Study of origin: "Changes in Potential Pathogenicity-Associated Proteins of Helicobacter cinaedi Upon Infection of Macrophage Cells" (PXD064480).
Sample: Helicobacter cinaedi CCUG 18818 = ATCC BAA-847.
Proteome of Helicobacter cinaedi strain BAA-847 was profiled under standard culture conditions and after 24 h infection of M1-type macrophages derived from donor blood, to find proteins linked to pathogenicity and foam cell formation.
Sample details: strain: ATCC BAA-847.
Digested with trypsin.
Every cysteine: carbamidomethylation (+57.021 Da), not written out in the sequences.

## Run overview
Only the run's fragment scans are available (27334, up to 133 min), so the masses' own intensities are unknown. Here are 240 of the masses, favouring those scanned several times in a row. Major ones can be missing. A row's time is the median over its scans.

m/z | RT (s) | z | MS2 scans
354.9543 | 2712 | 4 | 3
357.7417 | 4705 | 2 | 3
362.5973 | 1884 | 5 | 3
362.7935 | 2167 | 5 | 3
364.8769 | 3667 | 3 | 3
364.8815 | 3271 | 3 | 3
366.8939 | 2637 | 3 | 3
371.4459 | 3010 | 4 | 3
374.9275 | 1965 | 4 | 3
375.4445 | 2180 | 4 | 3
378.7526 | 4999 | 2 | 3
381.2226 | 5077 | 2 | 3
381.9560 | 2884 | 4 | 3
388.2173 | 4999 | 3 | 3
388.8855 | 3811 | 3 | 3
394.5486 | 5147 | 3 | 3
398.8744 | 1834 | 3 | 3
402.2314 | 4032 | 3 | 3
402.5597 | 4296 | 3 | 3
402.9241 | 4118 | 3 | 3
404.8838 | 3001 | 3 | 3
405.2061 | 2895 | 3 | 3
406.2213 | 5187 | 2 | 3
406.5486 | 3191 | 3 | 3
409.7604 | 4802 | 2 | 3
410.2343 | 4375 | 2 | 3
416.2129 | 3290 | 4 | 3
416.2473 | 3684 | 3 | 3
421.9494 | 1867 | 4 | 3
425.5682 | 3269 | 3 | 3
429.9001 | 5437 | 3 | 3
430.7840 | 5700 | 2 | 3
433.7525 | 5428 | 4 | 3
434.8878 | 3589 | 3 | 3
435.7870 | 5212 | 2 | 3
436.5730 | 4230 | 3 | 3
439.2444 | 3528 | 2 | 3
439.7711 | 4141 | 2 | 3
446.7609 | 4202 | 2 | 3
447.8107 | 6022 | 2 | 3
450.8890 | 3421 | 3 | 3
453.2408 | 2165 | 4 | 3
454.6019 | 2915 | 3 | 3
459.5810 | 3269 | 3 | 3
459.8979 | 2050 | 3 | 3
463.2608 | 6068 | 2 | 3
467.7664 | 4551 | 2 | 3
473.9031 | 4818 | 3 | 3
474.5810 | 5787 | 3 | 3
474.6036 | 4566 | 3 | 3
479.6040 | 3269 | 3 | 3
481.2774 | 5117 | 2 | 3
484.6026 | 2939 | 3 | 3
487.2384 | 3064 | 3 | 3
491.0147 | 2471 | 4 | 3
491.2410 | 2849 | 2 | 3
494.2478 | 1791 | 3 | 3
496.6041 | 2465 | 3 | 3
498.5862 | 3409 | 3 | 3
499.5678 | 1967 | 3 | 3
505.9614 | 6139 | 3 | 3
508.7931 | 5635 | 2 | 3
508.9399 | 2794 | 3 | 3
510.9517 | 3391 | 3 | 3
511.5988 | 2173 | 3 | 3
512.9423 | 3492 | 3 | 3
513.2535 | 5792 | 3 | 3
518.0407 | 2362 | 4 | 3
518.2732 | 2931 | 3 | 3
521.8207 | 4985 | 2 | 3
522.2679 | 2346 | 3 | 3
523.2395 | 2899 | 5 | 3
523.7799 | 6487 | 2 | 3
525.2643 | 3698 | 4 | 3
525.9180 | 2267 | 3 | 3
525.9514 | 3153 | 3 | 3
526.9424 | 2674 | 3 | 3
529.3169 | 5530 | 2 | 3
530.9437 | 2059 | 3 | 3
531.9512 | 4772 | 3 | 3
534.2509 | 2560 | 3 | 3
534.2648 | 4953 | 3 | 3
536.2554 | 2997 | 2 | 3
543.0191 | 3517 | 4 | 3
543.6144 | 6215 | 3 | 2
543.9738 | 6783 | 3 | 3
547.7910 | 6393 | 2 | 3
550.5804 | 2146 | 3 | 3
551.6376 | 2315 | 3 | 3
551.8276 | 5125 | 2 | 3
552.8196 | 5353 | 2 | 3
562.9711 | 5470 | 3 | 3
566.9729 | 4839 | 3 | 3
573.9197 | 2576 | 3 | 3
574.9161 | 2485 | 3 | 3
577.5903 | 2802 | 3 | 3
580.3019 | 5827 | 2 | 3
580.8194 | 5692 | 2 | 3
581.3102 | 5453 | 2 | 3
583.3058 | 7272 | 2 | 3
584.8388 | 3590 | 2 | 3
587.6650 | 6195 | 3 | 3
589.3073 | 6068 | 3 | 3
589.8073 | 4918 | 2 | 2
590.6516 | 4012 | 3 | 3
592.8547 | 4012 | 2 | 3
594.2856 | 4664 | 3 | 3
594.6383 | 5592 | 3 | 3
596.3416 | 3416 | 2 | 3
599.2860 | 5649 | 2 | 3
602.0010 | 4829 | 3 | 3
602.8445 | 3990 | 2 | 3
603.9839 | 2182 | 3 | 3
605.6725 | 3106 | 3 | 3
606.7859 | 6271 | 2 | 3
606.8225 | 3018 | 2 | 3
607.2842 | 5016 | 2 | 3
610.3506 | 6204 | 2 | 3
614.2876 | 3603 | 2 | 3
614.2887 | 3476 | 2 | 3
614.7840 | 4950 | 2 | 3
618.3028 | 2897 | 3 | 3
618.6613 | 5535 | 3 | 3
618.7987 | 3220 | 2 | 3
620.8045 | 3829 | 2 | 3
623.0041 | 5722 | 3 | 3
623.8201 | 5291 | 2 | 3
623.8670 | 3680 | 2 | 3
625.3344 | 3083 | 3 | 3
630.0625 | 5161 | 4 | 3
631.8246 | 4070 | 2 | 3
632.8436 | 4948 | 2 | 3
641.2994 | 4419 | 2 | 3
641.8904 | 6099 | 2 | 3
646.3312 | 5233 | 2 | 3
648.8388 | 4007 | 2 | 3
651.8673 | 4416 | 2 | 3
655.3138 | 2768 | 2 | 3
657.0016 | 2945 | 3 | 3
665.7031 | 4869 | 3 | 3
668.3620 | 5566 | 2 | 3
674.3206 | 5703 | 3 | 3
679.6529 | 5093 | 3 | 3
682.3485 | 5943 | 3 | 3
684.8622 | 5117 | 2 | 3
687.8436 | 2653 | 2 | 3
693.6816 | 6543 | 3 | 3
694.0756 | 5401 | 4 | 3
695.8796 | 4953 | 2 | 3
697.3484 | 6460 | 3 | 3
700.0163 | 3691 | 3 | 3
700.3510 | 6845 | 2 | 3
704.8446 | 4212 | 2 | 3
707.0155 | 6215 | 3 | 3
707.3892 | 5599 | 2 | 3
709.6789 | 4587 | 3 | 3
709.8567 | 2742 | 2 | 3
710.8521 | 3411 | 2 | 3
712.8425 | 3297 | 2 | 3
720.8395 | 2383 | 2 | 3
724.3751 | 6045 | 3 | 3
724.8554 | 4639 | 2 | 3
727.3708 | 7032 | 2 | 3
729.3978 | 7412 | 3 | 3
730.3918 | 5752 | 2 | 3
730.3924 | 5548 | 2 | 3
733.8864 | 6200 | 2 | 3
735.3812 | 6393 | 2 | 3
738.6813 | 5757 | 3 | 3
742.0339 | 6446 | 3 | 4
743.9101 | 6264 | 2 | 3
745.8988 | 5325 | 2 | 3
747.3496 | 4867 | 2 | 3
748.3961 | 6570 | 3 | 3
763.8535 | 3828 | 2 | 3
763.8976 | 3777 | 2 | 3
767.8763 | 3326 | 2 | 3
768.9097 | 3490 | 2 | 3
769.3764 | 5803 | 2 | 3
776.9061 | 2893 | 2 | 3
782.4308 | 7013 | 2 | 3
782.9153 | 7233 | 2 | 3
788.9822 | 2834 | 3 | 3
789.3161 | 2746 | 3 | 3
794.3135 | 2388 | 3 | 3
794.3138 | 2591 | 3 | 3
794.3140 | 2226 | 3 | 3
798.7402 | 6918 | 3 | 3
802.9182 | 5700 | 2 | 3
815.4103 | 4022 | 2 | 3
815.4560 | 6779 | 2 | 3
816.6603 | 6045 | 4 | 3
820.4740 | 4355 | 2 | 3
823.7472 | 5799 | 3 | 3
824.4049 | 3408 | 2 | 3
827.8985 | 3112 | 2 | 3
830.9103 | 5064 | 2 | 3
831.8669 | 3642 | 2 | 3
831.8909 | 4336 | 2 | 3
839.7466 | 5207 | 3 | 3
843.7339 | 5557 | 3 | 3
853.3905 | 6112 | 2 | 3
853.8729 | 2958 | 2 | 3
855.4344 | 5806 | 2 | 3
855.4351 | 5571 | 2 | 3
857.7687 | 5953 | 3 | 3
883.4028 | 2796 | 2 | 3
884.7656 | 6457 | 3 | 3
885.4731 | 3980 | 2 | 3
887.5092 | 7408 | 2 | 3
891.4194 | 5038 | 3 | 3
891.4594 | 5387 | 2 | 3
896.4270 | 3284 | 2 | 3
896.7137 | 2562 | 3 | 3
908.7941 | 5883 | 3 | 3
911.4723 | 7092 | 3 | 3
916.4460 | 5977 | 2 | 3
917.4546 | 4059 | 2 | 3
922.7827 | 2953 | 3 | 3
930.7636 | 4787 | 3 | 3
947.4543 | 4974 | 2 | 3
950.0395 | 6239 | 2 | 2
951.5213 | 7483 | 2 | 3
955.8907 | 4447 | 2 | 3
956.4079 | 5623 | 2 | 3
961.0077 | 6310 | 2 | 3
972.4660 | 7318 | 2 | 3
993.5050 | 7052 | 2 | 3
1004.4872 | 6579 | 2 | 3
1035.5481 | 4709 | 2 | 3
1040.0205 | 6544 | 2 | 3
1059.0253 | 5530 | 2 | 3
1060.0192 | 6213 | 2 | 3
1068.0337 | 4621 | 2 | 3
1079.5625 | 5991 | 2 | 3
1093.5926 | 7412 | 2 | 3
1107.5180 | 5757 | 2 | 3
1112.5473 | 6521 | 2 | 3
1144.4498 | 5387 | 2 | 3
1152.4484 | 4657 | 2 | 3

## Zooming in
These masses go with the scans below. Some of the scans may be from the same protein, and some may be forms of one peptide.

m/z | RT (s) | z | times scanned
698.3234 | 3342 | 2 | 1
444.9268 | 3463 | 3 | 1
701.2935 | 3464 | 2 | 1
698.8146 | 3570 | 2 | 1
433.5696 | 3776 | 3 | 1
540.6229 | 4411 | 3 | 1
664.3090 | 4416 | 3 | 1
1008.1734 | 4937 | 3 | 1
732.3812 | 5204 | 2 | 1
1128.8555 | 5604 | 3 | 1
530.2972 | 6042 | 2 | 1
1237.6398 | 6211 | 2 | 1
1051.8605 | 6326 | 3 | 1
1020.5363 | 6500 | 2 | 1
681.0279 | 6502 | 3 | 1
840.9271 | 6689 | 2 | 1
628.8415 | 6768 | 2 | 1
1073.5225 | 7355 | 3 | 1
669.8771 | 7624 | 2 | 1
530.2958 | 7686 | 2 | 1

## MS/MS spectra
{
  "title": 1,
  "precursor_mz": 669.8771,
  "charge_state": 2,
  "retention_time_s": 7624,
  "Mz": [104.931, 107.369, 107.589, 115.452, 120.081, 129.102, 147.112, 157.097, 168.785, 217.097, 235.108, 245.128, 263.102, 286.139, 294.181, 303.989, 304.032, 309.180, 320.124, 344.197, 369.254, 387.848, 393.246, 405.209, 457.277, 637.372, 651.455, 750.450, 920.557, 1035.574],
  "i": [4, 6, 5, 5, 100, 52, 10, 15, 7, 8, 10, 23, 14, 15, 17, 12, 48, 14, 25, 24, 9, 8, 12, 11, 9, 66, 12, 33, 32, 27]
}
Peptide call: GVFDGILPFVFK 99%
Identified fragments: {"immonium F": 120.081, "a2": 129.102, "y1": 147.112, "b2": 157.097, "internal FD-CO": 235.108, "internal PF": 245.128, "internal FD": 263.102, "internal DGI": 286.139, "y2": 294.181, "internal FDG": 320.124, "internal PFV": 344.197, "y3": 393.246, "internal LPFV": 457.277, "y5": 637.372, "y6": 750.450, "y8": 920.557, "y9": 1035.574}

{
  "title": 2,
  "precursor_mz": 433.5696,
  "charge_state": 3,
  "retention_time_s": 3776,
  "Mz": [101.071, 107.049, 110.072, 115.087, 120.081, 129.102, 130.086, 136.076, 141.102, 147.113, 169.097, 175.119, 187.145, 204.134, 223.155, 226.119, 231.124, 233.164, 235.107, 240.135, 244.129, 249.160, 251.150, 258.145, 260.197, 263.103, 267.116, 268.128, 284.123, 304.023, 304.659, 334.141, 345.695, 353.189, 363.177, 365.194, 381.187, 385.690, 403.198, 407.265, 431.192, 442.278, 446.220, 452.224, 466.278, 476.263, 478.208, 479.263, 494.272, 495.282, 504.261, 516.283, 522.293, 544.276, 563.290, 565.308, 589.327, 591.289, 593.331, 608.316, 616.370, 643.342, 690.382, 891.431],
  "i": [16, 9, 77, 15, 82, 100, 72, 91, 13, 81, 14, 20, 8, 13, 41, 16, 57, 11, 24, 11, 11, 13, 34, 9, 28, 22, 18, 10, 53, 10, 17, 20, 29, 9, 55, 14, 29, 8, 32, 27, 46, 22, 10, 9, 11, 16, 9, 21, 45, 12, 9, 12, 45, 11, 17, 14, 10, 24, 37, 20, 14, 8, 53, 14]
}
Peptide call: unassigned

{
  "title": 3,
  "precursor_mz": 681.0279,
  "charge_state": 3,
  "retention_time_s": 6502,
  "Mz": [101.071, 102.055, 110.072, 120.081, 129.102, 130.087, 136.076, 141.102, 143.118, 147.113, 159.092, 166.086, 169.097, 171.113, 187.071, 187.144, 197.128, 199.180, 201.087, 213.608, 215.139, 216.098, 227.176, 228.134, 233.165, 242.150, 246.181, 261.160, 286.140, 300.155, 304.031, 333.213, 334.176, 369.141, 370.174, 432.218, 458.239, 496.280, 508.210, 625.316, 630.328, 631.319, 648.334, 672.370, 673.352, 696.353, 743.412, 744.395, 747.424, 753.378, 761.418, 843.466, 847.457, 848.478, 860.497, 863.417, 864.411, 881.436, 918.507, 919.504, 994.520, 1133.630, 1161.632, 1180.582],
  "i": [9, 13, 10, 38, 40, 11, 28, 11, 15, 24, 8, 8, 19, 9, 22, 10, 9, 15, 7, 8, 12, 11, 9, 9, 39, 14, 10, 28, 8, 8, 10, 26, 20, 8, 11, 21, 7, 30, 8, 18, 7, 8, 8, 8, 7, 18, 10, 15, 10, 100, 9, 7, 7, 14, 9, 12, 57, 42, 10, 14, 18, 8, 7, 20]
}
Peptide call: IFINTTAVGEIQGAEYSVK at M+1 99%
Identified fragments: {"immonium Q": 101.071, "immonium E": 102.055, "immonium F": 120.081, "y1-H2O": 129.102, "y1-NH3": 130.087, "immonium Y": 136.076, "internal AV-CO": 143.118, "y1": 147.113, "internal AV": 171.113, "internal GE": 187.071, "internal AE": 201.087, "internal NT": 216.098, "internal IN": 228.134, "a2": 233.165, "internal IQ": 242.150, "y2": 246.181, "b2": 261.160, "internal VGE": 286.140, "internal GEI": 300.155, "y3": 333.213, "y8-H2O++": 432.218, "y4": 496.280, "y5": 625.316, "y12-H2O++": 631.319, "b6-H2O": 672.370, "b6-NH3": 673.352, "y6": 696.353, "b7-H2O": 743.412, "b7-NH3": 744.395, "y7": 753.378, "b7": 761.418, "b8-NH3": 843.466, "y8-H2O": 863.417, "y8-NH3": 864.411, "y8": 881.436, "y9": 994.520, "y11": 1180.582}

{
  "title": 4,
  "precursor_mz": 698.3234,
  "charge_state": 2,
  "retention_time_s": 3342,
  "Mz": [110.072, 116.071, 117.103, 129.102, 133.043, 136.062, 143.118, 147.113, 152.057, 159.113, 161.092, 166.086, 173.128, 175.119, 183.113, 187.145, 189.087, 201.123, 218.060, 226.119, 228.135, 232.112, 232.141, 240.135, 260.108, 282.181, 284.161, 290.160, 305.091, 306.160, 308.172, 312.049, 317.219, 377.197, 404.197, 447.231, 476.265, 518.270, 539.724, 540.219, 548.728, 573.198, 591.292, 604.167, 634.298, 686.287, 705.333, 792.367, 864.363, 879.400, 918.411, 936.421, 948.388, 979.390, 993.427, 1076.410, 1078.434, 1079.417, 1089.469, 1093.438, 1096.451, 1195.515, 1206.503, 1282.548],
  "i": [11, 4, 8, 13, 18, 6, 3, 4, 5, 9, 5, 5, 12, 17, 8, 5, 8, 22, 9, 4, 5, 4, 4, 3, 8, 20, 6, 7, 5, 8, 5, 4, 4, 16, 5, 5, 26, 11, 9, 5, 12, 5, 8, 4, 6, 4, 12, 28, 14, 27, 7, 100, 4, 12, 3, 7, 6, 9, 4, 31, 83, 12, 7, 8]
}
Peptide call: LSVCGSSNDVAMR 99%
Identified fragments: {"immonium C(cam)": 133.043, "a2": 173.128, "y1": 175.119, "b2-H2O": 183.113, "b2": 201.123, "internal CG": 218.060, "internal VC-CO": 232.112, "internal VC": 260.108, "b3-H2O": 282.181, "internal CGS": 305.091, "y2": 306.160, "y3": 377.197, "y4": 476.265, "y10-H2O++": 539.724, "y10-NH3++": 540.219, "y10++": 548.728, "y5": 591.292, "y6": 705.333, "y7": 792.367, "y8": 879.400, "y9-H2O": 918.411, "y9": 936.421, "y10-H2O": 1078.434, "y10-NH3": 1079.417, "y10": 1096.451, "y11": 1195.515, "y12": 1282.548}

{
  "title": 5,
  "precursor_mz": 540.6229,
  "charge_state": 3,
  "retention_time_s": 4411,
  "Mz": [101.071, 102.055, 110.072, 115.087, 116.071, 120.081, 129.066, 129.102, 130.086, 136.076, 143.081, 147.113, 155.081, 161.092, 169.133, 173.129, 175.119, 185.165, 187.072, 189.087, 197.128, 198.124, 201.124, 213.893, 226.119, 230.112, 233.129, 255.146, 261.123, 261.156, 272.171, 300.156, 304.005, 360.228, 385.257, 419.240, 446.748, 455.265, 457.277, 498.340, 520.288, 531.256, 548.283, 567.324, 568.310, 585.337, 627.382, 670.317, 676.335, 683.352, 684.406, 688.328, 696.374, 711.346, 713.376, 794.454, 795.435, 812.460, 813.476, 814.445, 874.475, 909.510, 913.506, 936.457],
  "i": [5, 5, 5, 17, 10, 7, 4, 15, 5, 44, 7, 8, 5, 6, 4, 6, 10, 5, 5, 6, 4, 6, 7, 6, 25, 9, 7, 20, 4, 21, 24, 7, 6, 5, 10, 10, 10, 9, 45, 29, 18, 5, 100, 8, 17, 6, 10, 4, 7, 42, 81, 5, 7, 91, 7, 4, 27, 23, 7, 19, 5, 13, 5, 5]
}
Peptide call: RYVEYPQGELLPR 99%
Identified fragments: {"immonium Q": 101.071, "immonium E": 102.055, "immonium Y": 136.076, "y1": 175.119, "internal GE": 187.072, "internal PQ-CO": 198.124, "internal PQ": 226.119, "internal YP-CO": 233.129, "y2-NH3": 255.146, "internal YP": 261.123, "y2": 272.171, "internal GEL": 300.156, "y3": 385.257, "b3": 419.240, "y8-NH3++": 446.748, "y8++": 455.265, "y4": 498.340, "a4": 520.288, "b4-NH3": 531.256, "b4": 548.283, "y5": 627.382, "a5": 683.352, "y6": 684.406, "b5": 711.346, "y7-H2O": 794.454, "y7-NH3": 795.435, "y7": 812.460, "y8": 909.510, "b7": 936.457}

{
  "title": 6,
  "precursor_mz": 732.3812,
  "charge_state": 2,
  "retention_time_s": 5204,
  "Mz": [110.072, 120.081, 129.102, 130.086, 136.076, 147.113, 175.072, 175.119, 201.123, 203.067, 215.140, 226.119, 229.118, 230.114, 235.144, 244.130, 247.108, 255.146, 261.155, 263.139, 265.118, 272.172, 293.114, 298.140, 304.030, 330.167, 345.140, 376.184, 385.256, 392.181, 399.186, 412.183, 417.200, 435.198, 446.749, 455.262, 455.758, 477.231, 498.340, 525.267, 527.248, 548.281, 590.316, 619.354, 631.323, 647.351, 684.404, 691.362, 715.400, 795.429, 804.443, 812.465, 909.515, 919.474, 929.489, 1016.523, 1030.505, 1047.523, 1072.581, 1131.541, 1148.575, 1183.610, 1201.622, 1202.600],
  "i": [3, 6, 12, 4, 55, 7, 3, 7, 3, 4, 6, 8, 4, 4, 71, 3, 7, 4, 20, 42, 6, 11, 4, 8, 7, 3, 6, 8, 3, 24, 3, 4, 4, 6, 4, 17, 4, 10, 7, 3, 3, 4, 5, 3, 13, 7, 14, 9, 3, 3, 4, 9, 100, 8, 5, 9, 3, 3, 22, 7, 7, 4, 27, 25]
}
Compared with scan 5, the neutral mass is about 156.10 Da lighter. Shared peaks include scan 5's y1, y2, y3, y4, y6, y7, y8 and y8++. Shifted by that mass: scan 5's b3 to 263.139 (b2 here), b4 to 392.181 (b3 here).
Peptide call: YVEYPQGELLPR 99%
Identified fragments: {"immonium Y": 136.076, "y1": 175.119, "internal VE-CO": 201.123, "internal PQ": 226.119, "internal VE": 229.118, "a2": 235.144, "y2-NH3": 255.146, "b2": 263.139, "internal EY-CO": 265.118, "y2": 272.172, "internal EY": 293.114, "y3": 385.256, "b3": 392.181, "internal PQGE": 412.183, "y8-NH3++": 446.749, "y8++": 455.262, "y4": 498.340, "internal PQGEL": 525.267, "y6": 684.404, "y7-NH3": 795.429, "y7": 812.465, "y8": 909.515, "y9": 1072.581, "y10-H2O": 1183.610, "y10": 1201.622}
Probably co-isolated: YVADSGQIPMLDR/2 at m/z 732.86, with y5 631.323, y8 929.489, y9 1016.523, y10 1131.541

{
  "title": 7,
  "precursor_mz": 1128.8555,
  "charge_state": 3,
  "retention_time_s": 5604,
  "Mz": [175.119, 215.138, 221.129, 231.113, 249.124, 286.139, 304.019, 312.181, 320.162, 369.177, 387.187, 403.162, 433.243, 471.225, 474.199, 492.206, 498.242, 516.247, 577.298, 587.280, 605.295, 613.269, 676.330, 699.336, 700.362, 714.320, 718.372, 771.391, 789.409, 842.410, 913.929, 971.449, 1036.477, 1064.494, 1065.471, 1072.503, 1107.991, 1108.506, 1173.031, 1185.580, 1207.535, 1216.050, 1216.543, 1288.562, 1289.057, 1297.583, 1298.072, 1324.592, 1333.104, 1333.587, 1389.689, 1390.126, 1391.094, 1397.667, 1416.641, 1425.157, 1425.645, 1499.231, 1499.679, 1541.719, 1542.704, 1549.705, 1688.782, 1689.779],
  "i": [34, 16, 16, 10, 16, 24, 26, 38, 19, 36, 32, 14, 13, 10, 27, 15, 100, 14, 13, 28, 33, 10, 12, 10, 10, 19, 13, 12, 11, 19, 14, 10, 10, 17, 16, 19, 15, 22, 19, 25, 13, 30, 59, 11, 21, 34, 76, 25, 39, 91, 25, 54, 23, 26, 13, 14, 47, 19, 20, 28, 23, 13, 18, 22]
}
Peptide call: unidentified

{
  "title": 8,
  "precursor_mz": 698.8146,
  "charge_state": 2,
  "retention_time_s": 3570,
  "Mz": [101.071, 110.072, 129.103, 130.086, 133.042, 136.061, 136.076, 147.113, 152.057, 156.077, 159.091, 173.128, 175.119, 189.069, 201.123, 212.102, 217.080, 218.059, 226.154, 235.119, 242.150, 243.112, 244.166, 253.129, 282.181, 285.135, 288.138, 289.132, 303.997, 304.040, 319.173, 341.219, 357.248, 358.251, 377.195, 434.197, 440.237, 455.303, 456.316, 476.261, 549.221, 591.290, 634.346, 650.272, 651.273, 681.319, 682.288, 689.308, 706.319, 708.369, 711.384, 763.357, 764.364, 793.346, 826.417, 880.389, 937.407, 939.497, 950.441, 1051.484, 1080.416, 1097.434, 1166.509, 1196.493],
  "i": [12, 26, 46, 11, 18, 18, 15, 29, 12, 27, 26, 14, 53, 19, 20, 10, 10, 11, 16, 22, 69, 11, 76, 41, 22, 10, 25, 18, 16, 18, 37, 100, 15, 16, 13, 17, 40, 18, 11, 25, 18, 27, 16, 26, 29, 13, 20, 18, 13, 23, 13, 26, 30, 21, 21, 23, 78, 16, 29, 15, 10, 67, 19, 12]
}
Compared with scan 4, this peptide measures about 0.98 Da heavier. Recurring here: scan 4's b2, y1, y3, y4 and y5. Shifted by that mass: that scan's y6 to 706.319, y7 to 793.346, y8 to 880.389, y9 to 937.407, y10 to 1097.434.
Peptide call: LSVCGSSN(+0.98)DVAMR 99%
Identified fragments: {"immonium C(cam)": 133.042, "a2": 173.128, "y1": 175.119, "b2": 201.123, "b3-H2O": 282.181, "y2-NH3": 289.132, "y3": 377.195, "y4": 476.261, "y10++": 549.221, "y5": 591.290, "y6": 706.319, "y7": 793.346, "y8": 880.389, "y9": 937.407, "y10-NH3": 1080.416, "y10": 1097.434, "y11": 1196.493}

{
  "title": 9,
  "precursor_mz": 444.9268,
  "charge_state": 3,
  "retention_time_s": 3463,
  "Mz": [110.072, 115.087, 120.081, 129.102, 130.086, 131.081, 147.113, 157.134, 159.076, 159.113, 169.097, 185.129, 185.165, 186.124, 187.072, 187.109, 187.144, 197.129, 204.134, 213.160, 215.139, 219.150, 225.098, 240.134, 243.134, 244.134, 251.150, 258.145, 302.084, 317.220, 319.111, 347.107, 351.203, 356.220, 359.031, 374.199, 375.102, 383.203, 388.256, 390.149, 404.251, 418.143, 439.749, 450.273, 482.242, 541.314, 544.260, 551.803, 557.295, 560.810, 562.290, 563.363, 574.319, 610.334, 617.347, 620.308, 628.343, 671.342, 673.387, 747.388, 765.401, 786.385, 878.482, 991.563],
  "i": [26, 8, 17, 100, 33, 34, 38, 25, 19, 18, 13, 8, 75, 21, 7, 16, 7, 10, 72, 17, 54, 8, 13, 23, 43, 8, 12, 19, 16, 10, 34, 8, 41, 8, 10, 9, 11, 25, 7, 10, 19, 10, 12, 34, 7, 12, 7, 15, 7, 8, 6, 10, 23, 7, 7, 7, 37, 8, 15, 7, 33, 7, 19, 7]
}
Peptide call: VLEILHSHSLGK 99%
Identified fragments: {"immonium H": 110.072, "y1-H2O": 129.102, "y1-NH3": 130.086, "y1": 147.113, "y3++": 159.113, "a2": 185.165, "y2-H2O": 186.124, "y2-NH3": 187.109, "y2": 204.134, "b2": 213.160, "internal LE-CO": 215.139, "internal HS": 225.098, "internal SLG-H2O": 240.134, "internal LE": 243.134, "internal LH": 251.150, "internal SLG": 258.145, "y3": 317.220, "internal LEI": 356.220, "y7-H2O++": 374.199, "y7++": 383.203, "y4": 404.251, "y8++": 439.749, "y5": 541.314, "y10-H2O++": 551.803, "y10++": 560.810, "y6-H2O": 610.334, "y11++": 617.347, "y6": 628.343, "y7-H2O": 747.388, "y7": 765.401, "y8": 878.482, "y9": 991.563}

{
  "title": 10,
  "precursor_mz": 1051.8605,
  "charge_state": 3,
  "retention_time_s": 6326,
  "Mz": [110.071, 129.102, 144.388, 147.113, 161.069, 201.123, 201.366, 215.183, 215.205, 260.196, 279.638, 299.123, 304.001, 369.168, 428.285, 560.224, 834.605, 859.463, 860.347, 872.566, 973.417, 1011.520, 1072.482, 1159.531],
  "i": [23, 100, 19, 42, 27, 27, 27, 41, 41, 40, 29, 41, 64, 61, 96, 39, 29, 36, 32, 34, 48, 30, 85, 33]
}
Peptide call: unknown

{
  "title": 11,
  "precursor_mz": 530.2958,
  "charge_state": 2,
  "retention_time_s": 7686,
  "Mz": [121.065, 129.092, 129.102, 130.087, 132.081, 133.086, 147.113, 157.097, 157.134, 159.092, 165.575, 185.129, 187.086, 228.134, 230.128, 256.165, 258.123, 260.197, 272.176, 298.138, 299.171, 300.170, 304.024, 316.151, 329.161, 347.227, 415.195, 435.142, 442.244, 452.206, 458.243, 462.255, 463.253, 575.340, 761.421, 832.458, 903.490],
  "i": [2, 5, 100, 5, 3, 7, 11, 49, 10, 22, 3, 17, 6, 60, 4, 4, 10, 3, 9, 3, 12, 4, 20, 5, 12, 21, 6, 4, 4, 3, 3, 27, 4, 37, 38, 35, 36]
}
Peptide call: NLDLIACLK 90%
Identified fragments: {"y1-H2O": 129.102, "y1-NH3": 130.087, "y1": 147.113, "b2": 228.134, "y2": 260.197, "y7": 832.458}

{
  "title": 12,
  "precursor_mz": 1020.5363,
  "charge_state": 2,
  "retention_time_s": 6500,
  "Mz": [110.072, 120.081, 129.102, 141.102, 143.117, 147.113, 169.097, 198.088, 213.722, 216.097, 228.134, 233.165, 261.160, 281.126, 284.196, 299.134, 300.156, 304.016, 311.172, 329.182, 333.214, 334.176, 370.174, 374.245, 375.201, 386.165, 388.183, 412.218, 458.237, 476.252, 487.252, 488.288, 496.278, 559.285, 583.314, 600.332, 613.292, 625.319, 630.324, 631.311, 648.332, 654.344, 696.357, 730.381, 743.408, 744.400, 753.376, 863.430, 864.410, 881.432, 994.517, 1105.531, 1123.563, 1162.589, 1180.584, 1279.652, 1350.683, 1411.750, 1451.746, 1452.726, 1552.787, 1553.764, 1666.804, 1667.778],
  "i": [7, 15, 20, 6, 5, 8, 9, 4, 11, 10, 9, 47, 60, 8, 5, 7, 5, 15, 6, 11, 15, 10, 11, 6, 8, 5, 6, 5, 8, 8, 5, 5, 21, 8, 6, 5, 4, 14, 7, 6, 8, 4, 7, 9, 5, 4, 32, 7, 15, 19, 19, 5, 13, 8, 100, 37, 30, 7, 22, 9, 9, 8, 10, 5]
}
Peptide call: IFINTTAVGEIQGAEYSVK 99%
Identified fragments: {"immonium F": 120.081, "y1-H2O": 129.102, "y1": 147.113, "internal NT-H2O": 198.088, "internal NT": 216.097, "internal IN": 228.134, "a2": 233.165, "b2": 261.160, "internal GEI": 300.156, "internal INT-H2O": 311.172, "internal INT": 329.182, "y3": 333.214, "b3": 374.245, "internal FIN": 375.201, "internal QGAE": 386.165, "internal NTTA": 388.183, "internal FINT": 476.252, "b4": 488.288, "y4": 496.278, "y5": 625.319, "y6": 696.357, "b7-H2O": 743.408, "b7-NH3": 744.400, "y7": 753.376, "y8-H2O": 863.430, "y8-NH3": 864.410, "y8": 881.432, "y9": 994.517, "y10": 1123.563, "y11": 1180.584, "y12": 1279.652, "y13": 1350.683, "y14": 1451.746, "y15": 1552.787}

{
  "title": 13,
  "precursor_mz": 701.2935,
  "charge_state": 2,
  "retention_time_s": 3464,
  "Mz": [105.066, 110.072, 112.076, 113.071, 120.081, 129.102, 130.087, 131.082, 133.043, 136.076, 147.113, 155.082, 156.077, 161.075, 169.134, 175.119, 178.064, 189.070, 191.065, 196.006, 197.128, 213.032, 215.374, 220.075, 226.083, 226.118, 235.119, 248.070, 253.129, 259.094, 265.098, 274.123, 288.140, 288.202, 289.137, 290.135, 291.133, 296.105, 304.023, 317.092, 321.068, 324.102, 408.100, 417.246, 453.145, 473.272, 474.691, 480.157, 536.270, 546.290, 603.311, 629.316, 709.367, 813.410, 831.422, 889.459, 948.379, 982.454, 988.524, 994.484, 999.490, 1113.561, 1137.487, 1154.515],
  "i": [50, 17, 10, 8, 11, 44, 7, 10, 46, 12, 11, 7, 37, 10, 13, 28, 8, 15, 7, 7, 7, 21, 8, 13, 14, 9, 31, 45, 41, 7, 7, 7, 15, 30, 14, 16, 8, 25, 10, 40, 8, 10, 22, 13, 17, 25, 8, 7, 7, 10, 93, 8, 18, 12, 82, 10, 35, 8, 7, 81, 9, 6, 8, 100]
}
Peptide call: SCCYEVGEEIR 99%
Identified fragments: {"immonium C(cam)": 133.043, "immonium Y": 136.076, "y1": 175.119, "a2": 220.075, "b2": 248.070, "internal EE": 259.094, "y2": 288.202, "internal CY-CO": 296.105, "internal CC": 321.068, "internal CY": 324.102, "b3": 408.100, "y3": 417.246, "internal CYE": 453.145, "y4": 546.290, "y5": 603.311, "y7-H2O": 813.410, "y7": 831.422, "y8": 994.484, "y9-NH3": 1137.487, "y9": 1154.515}

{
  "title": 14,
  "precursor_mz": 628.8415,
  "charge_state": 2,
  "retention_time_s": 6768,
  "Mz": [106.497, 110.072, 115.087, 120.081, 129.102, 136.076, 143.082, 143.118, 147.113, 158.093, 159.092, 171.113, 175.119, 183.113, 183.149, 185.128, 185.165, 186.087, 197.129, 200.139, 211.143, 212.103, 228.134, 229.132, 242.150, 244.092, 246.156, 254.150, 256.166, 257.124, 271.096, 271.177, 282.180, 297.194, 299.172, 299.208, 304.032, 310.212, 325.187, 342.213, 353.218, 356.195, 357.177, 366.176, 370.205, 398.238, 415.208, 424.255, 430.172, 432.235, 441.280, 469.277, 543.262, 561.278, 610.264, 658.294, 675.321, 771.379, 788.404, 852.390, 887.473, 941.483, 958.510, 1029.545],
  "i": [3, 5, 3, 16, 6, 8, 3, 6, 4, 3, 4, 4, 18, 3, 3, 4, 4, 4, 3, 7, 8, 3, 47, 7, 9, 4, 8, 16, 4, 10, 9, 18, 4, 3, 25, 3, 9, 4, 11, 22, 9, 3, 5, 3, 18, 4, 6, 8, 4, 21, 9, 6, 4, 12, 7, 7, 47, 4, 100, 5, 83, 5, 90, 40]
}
Peptide call: GGLAAVLNEWAR 99%
Identified fragments: {"internal AA-CO": 115.087, "internal AA": 143.082, "internal GL-CO": 143.118, "y1-NH3": 158.093, "immonium W": 159.092, "internal GL": 171.113, "y1": 175.119, "internal LA": 185.128, "a3": 200.139, "b3": 228.134, "y2-NH3": 229.132, "internal GLA": 242.150, "internal NE": 244.092, "y2": 246.156, "internal LAA": 256.166, "a4": 271.177, "b4": 299.172, "a5": 342.213, "internal LNE": 357.177, "b5": 370.205, "internal AVLN": 398.238, "y3-NH3": 415.208, "internal NEW": 430.172, "y3": 432.235, "a6": 441.280, "b6": 469.277, "y4-H2O": 543.262, "y4": 561.278, "y5-NH3": 658.294, "y5": 675.321, "y6-NH3": 771.379, "y6": 788.404, "y7": 887.473, "y8-NH3": 941.483, "y8": 958.510, "y9": 1029.545}

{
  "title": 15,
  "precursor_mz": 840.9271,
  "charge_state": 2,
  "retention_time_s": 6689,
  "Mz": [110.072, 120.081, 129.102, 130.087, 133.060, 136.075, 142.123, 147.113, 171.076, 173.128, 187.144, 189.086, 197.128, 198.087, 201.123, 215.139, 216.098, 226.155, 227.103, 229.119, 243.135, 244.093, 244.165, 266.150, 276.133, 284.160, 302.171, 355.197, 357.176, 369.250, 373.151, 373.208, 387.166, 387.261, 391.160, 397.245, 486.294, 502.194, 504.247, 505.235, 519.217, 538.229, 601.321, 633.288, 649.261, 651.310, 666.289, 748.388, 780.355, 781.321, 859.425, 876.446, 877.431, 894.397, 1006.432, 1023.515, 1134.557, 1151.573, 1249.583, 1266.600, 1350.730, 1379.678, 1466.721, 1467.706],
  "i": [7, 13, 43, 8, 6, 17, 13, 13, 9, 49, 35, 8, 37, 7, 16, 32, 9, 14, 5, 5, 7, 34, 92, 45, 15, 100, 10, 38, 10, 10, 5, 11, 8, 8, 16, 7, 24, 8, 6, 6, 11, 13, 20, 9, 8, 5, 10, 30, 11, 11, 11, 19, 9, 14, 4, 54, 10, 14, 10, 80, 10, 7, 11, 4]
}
Peptide call: no peptide assigned

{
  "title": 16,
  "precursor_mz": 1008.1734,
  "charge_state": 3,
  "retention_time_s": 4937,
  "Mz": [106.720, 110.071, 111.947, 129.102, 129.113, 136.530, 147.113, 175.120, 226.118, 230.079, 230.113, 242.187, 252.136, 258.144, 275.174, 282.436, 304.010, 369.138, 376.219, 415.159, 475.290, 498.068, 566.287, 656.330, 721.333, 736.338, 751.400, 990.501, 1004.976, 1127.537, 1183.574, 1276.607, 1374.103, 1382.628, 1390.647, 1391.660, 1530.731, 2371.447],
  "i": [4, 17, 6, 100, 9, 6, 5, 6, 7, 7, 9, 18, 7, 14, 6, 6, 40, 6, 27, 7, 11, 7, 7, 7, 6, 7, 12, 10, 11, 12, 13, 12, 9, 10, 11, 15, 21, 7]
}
Peptide call: unknown

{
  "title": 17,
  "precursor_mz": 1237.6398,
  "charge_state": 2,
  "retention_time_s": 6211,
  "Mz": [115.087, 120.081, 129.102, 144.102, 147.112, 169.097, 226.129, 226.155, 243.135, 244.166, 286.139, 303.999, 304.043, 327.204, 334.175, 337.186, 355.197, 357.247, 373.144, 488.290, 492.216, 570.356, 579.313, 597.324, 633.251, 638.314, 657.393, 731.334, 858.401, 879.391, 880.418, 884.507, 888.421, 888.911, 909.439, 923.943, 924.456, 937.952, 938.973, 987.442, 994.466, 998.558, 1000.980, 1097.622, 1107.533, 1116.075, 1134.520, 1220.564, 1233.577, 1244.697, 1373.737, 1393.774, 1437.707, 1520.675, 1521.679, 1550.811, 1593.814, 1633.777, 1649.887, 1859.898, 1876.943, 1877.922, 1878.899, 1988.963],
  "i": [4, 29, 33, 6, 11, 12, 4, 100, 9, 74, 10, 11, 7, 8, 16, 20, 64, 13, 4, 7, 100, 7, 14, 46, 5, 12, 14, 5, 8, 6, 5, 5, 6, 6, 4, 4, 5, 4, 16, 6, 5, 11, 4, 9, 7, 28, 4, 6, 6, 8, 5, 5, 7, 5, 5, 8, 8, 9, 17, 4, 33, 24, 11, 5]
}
Peptide call: no reliable match
Seems to contain ions of: LEPKEPGEGYEFVNNISGGVIPK/2 at m/z 1237.14, with y1 147.112, b2 243.135, y2 244.166, y3 357.247, b5 597.324, y7 657.393, y10 998.558, y12 1244.697, y13 1373.737, y18 1876.943

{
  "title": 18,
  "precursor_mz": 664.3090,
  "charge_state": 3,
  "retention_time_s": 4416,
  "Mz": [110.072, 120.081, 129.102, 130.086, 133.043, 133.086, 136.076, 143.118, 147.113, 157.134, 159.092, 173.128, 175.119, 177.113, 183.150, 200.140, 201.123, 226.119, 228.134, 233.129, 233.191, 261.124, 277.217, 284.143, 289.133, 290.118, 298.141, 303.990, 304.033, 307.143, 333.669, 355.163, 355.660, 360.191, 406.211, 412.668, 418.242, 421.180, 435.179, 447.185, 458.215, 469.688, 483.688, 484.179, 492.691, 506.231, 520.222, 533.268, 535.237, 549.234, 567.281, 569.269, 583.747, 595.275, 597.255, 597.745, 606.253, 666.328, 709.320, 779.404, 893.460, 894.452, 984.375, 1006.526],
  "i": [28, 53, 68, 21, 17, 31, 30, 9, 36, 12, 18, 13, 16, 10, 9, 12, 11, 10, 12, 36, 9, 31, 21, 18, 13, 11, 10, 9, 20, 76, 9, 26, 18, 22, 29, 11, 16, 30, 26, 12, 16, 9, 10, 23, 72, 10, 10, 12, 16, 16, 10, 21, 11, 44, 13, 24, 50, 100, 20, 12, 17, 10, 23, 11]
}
Peptide call: unassigned

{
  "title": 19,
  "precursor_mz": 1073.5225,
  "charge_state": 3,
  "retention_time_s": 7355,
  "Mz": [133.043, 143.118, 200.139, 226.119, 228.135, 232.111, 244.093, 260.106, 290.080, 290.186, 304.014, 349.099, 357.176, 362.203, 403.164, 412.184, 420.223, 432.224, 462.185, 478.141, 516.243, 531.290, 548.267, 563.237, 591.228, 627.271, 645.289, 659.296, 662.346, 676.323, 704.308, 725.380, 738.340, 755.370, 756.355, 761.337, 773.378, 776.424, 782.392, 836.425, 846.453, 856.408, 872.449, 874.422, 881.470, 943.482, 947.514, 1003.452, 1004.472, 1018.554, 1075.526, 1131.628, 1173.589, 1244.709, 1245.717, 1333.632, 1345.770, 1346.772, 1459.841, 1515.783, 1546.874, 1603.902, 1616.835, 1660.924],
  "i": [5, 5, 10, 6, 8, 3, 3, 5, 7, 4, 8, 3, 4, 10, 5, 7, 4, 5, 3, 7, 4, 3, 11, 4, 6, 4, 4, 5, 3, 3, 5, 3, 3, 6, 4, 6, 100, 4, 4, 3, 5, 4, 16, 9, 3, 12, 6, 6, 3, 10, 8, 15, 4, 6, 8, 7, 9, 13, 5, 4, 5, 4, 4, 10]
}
Peptide call: GMCEILGLEPLSLANEGVCVMAVPQGESQK at M+2 98%
Identified fragments: {"immonium C(cam)": 133.043, "internal PQ": 226.119, "internal VC-CO": 232.111, "internal NE": 244.093, "internal VC": 260.106, "internal CE": 290.080, "b3": 349.099, "y3": 362.203, "internal CEI": 403.164, "internal PQGE": 412.184, "internal CVMA": 462.185, "b4": 478.141, "y5": 548.267, "b5": 591.228, "internal PQGESQ": 627.271, "y6-NH3": 659.296, "y6": 676.323, "b6": 704.308, "y7-H2O": 755.370, "y7-NH3": 756.355, "b7": 761.337, "y7": 773.378, "b8-H2O": 856.408, "y8": 872.449, "b8": 874.422, "y9": 943.482, "b9": 1003.452, "y11": 1173.589, "y12": 1333.632}

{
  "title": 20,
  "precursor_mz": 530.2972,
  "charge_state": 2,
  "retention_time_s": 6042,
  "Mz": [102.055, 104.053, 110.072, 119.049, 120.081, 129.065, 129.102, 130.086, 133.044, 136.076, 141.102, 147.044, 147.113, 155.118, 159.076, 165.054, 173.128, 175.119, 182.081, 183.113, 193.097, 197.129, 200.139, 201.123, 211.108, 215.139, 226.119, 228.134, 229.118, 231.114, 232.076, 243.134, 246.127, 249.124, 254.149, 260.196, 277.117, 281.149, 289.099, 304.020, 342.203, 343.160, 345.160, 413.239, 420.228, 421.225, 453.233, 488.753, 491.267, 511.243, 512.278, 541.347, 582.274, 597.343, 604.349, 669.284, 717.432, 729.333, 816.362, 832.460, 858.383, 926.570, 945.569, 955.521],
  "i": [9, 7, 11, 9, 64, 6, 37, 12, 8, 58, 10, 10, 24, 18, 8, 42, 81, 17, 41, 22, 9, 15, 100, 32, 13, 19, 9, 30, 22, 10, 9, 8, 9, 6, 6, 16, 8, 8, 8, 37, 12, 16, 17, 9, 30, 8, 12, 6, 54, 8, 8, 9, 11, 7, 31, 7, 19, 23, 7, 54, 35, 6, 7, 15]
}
Same precursor as scan 11, but 27 min earlier. Shared peaks include scan 11's b2, y1, y2 and y7.
Peptide call: NLDLIACLK 99%
Identified fragments: {"y1-H2O": 129.102, "y1-NH3": 130.086, "immonium C(cam)": 133.044, "y1": 147.113, "a2": 200.139, "b2-NH3": 211.108, "b2": 228.134, "y2": 260.196, "internal LDL": 342.203, "b3": 343.160, "internal IAC": 345.160, "internal DLIA": 413.239, "y3": 420.228, "y4": 491.267, "y5": 604.349, "y6": 717.432, "y7": 832.460}

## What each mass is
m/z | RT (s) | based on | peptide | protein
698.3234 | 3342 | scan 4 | LSVCGSSNDVAMR | hypE
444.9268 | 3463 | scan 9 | VLEILHSHSLGK | hypE
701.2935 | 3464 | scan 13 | SCCYEVGEEIR | Laccase domain-containing protein (A0AAI8MM75)
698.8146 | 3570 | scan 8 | LSVCGSSN(+0.98)DVAMR | hypE
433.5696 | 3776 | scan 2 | unknown | -
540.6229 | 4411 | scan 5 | RYVEYPQGELLPR | hypE
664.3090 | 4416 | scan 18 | unknown | -
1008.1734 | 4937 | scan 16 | unknown | -
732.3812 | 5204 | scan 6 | YVEYPQGELLPR | hypE
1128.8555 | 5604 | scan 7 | unknown | -
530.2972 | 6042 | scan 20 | NLDLIACLK | Laccase domain-containing protein (A0AAI8MM75)
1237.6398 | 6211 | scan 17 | unknown | -
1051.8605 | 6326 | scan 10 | unknown | -
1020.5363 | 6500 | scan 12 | IFINTTAVGEIQGAEYSVK | hypE
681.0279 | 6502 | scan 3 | IFINTTAVGEIQGAEYSVK at M+1 | hypE
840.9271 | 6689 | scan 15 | unknown | -
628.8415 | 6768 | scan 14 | GGLAAVLNEWAR | hypE
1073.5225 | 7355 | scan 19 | GMCEILGLEPLSLANEGVCVMAVPQGESQK at M+2 | hypE
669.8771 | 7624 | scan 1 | GVFDGILPFVFK | Laccase domain-containing protein (A0AAI8MM75)
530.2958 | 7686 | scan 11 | NLDLIACLK | Laccase domain-containing protein (A0AAI8MM75)

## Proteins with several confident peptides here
- Scans 1, 11, 13 and 20: 3 peptides of Laccase domain-containing protein (HCBAA847_0637, A0AAI8MM75). These scans cover residues 169-180, 203-213 and 229-237 of its 286 residues.
- Scans 3, 4, 5, 6, 8, 9, 12, 14 and 19: 7 peptides of Hydrogenase expression/formation protein (hypE, A0AAI8MM72). These scans cover residues 71-83, 139-157, 219-230, 251-292 and 322-334 of its 336 residues.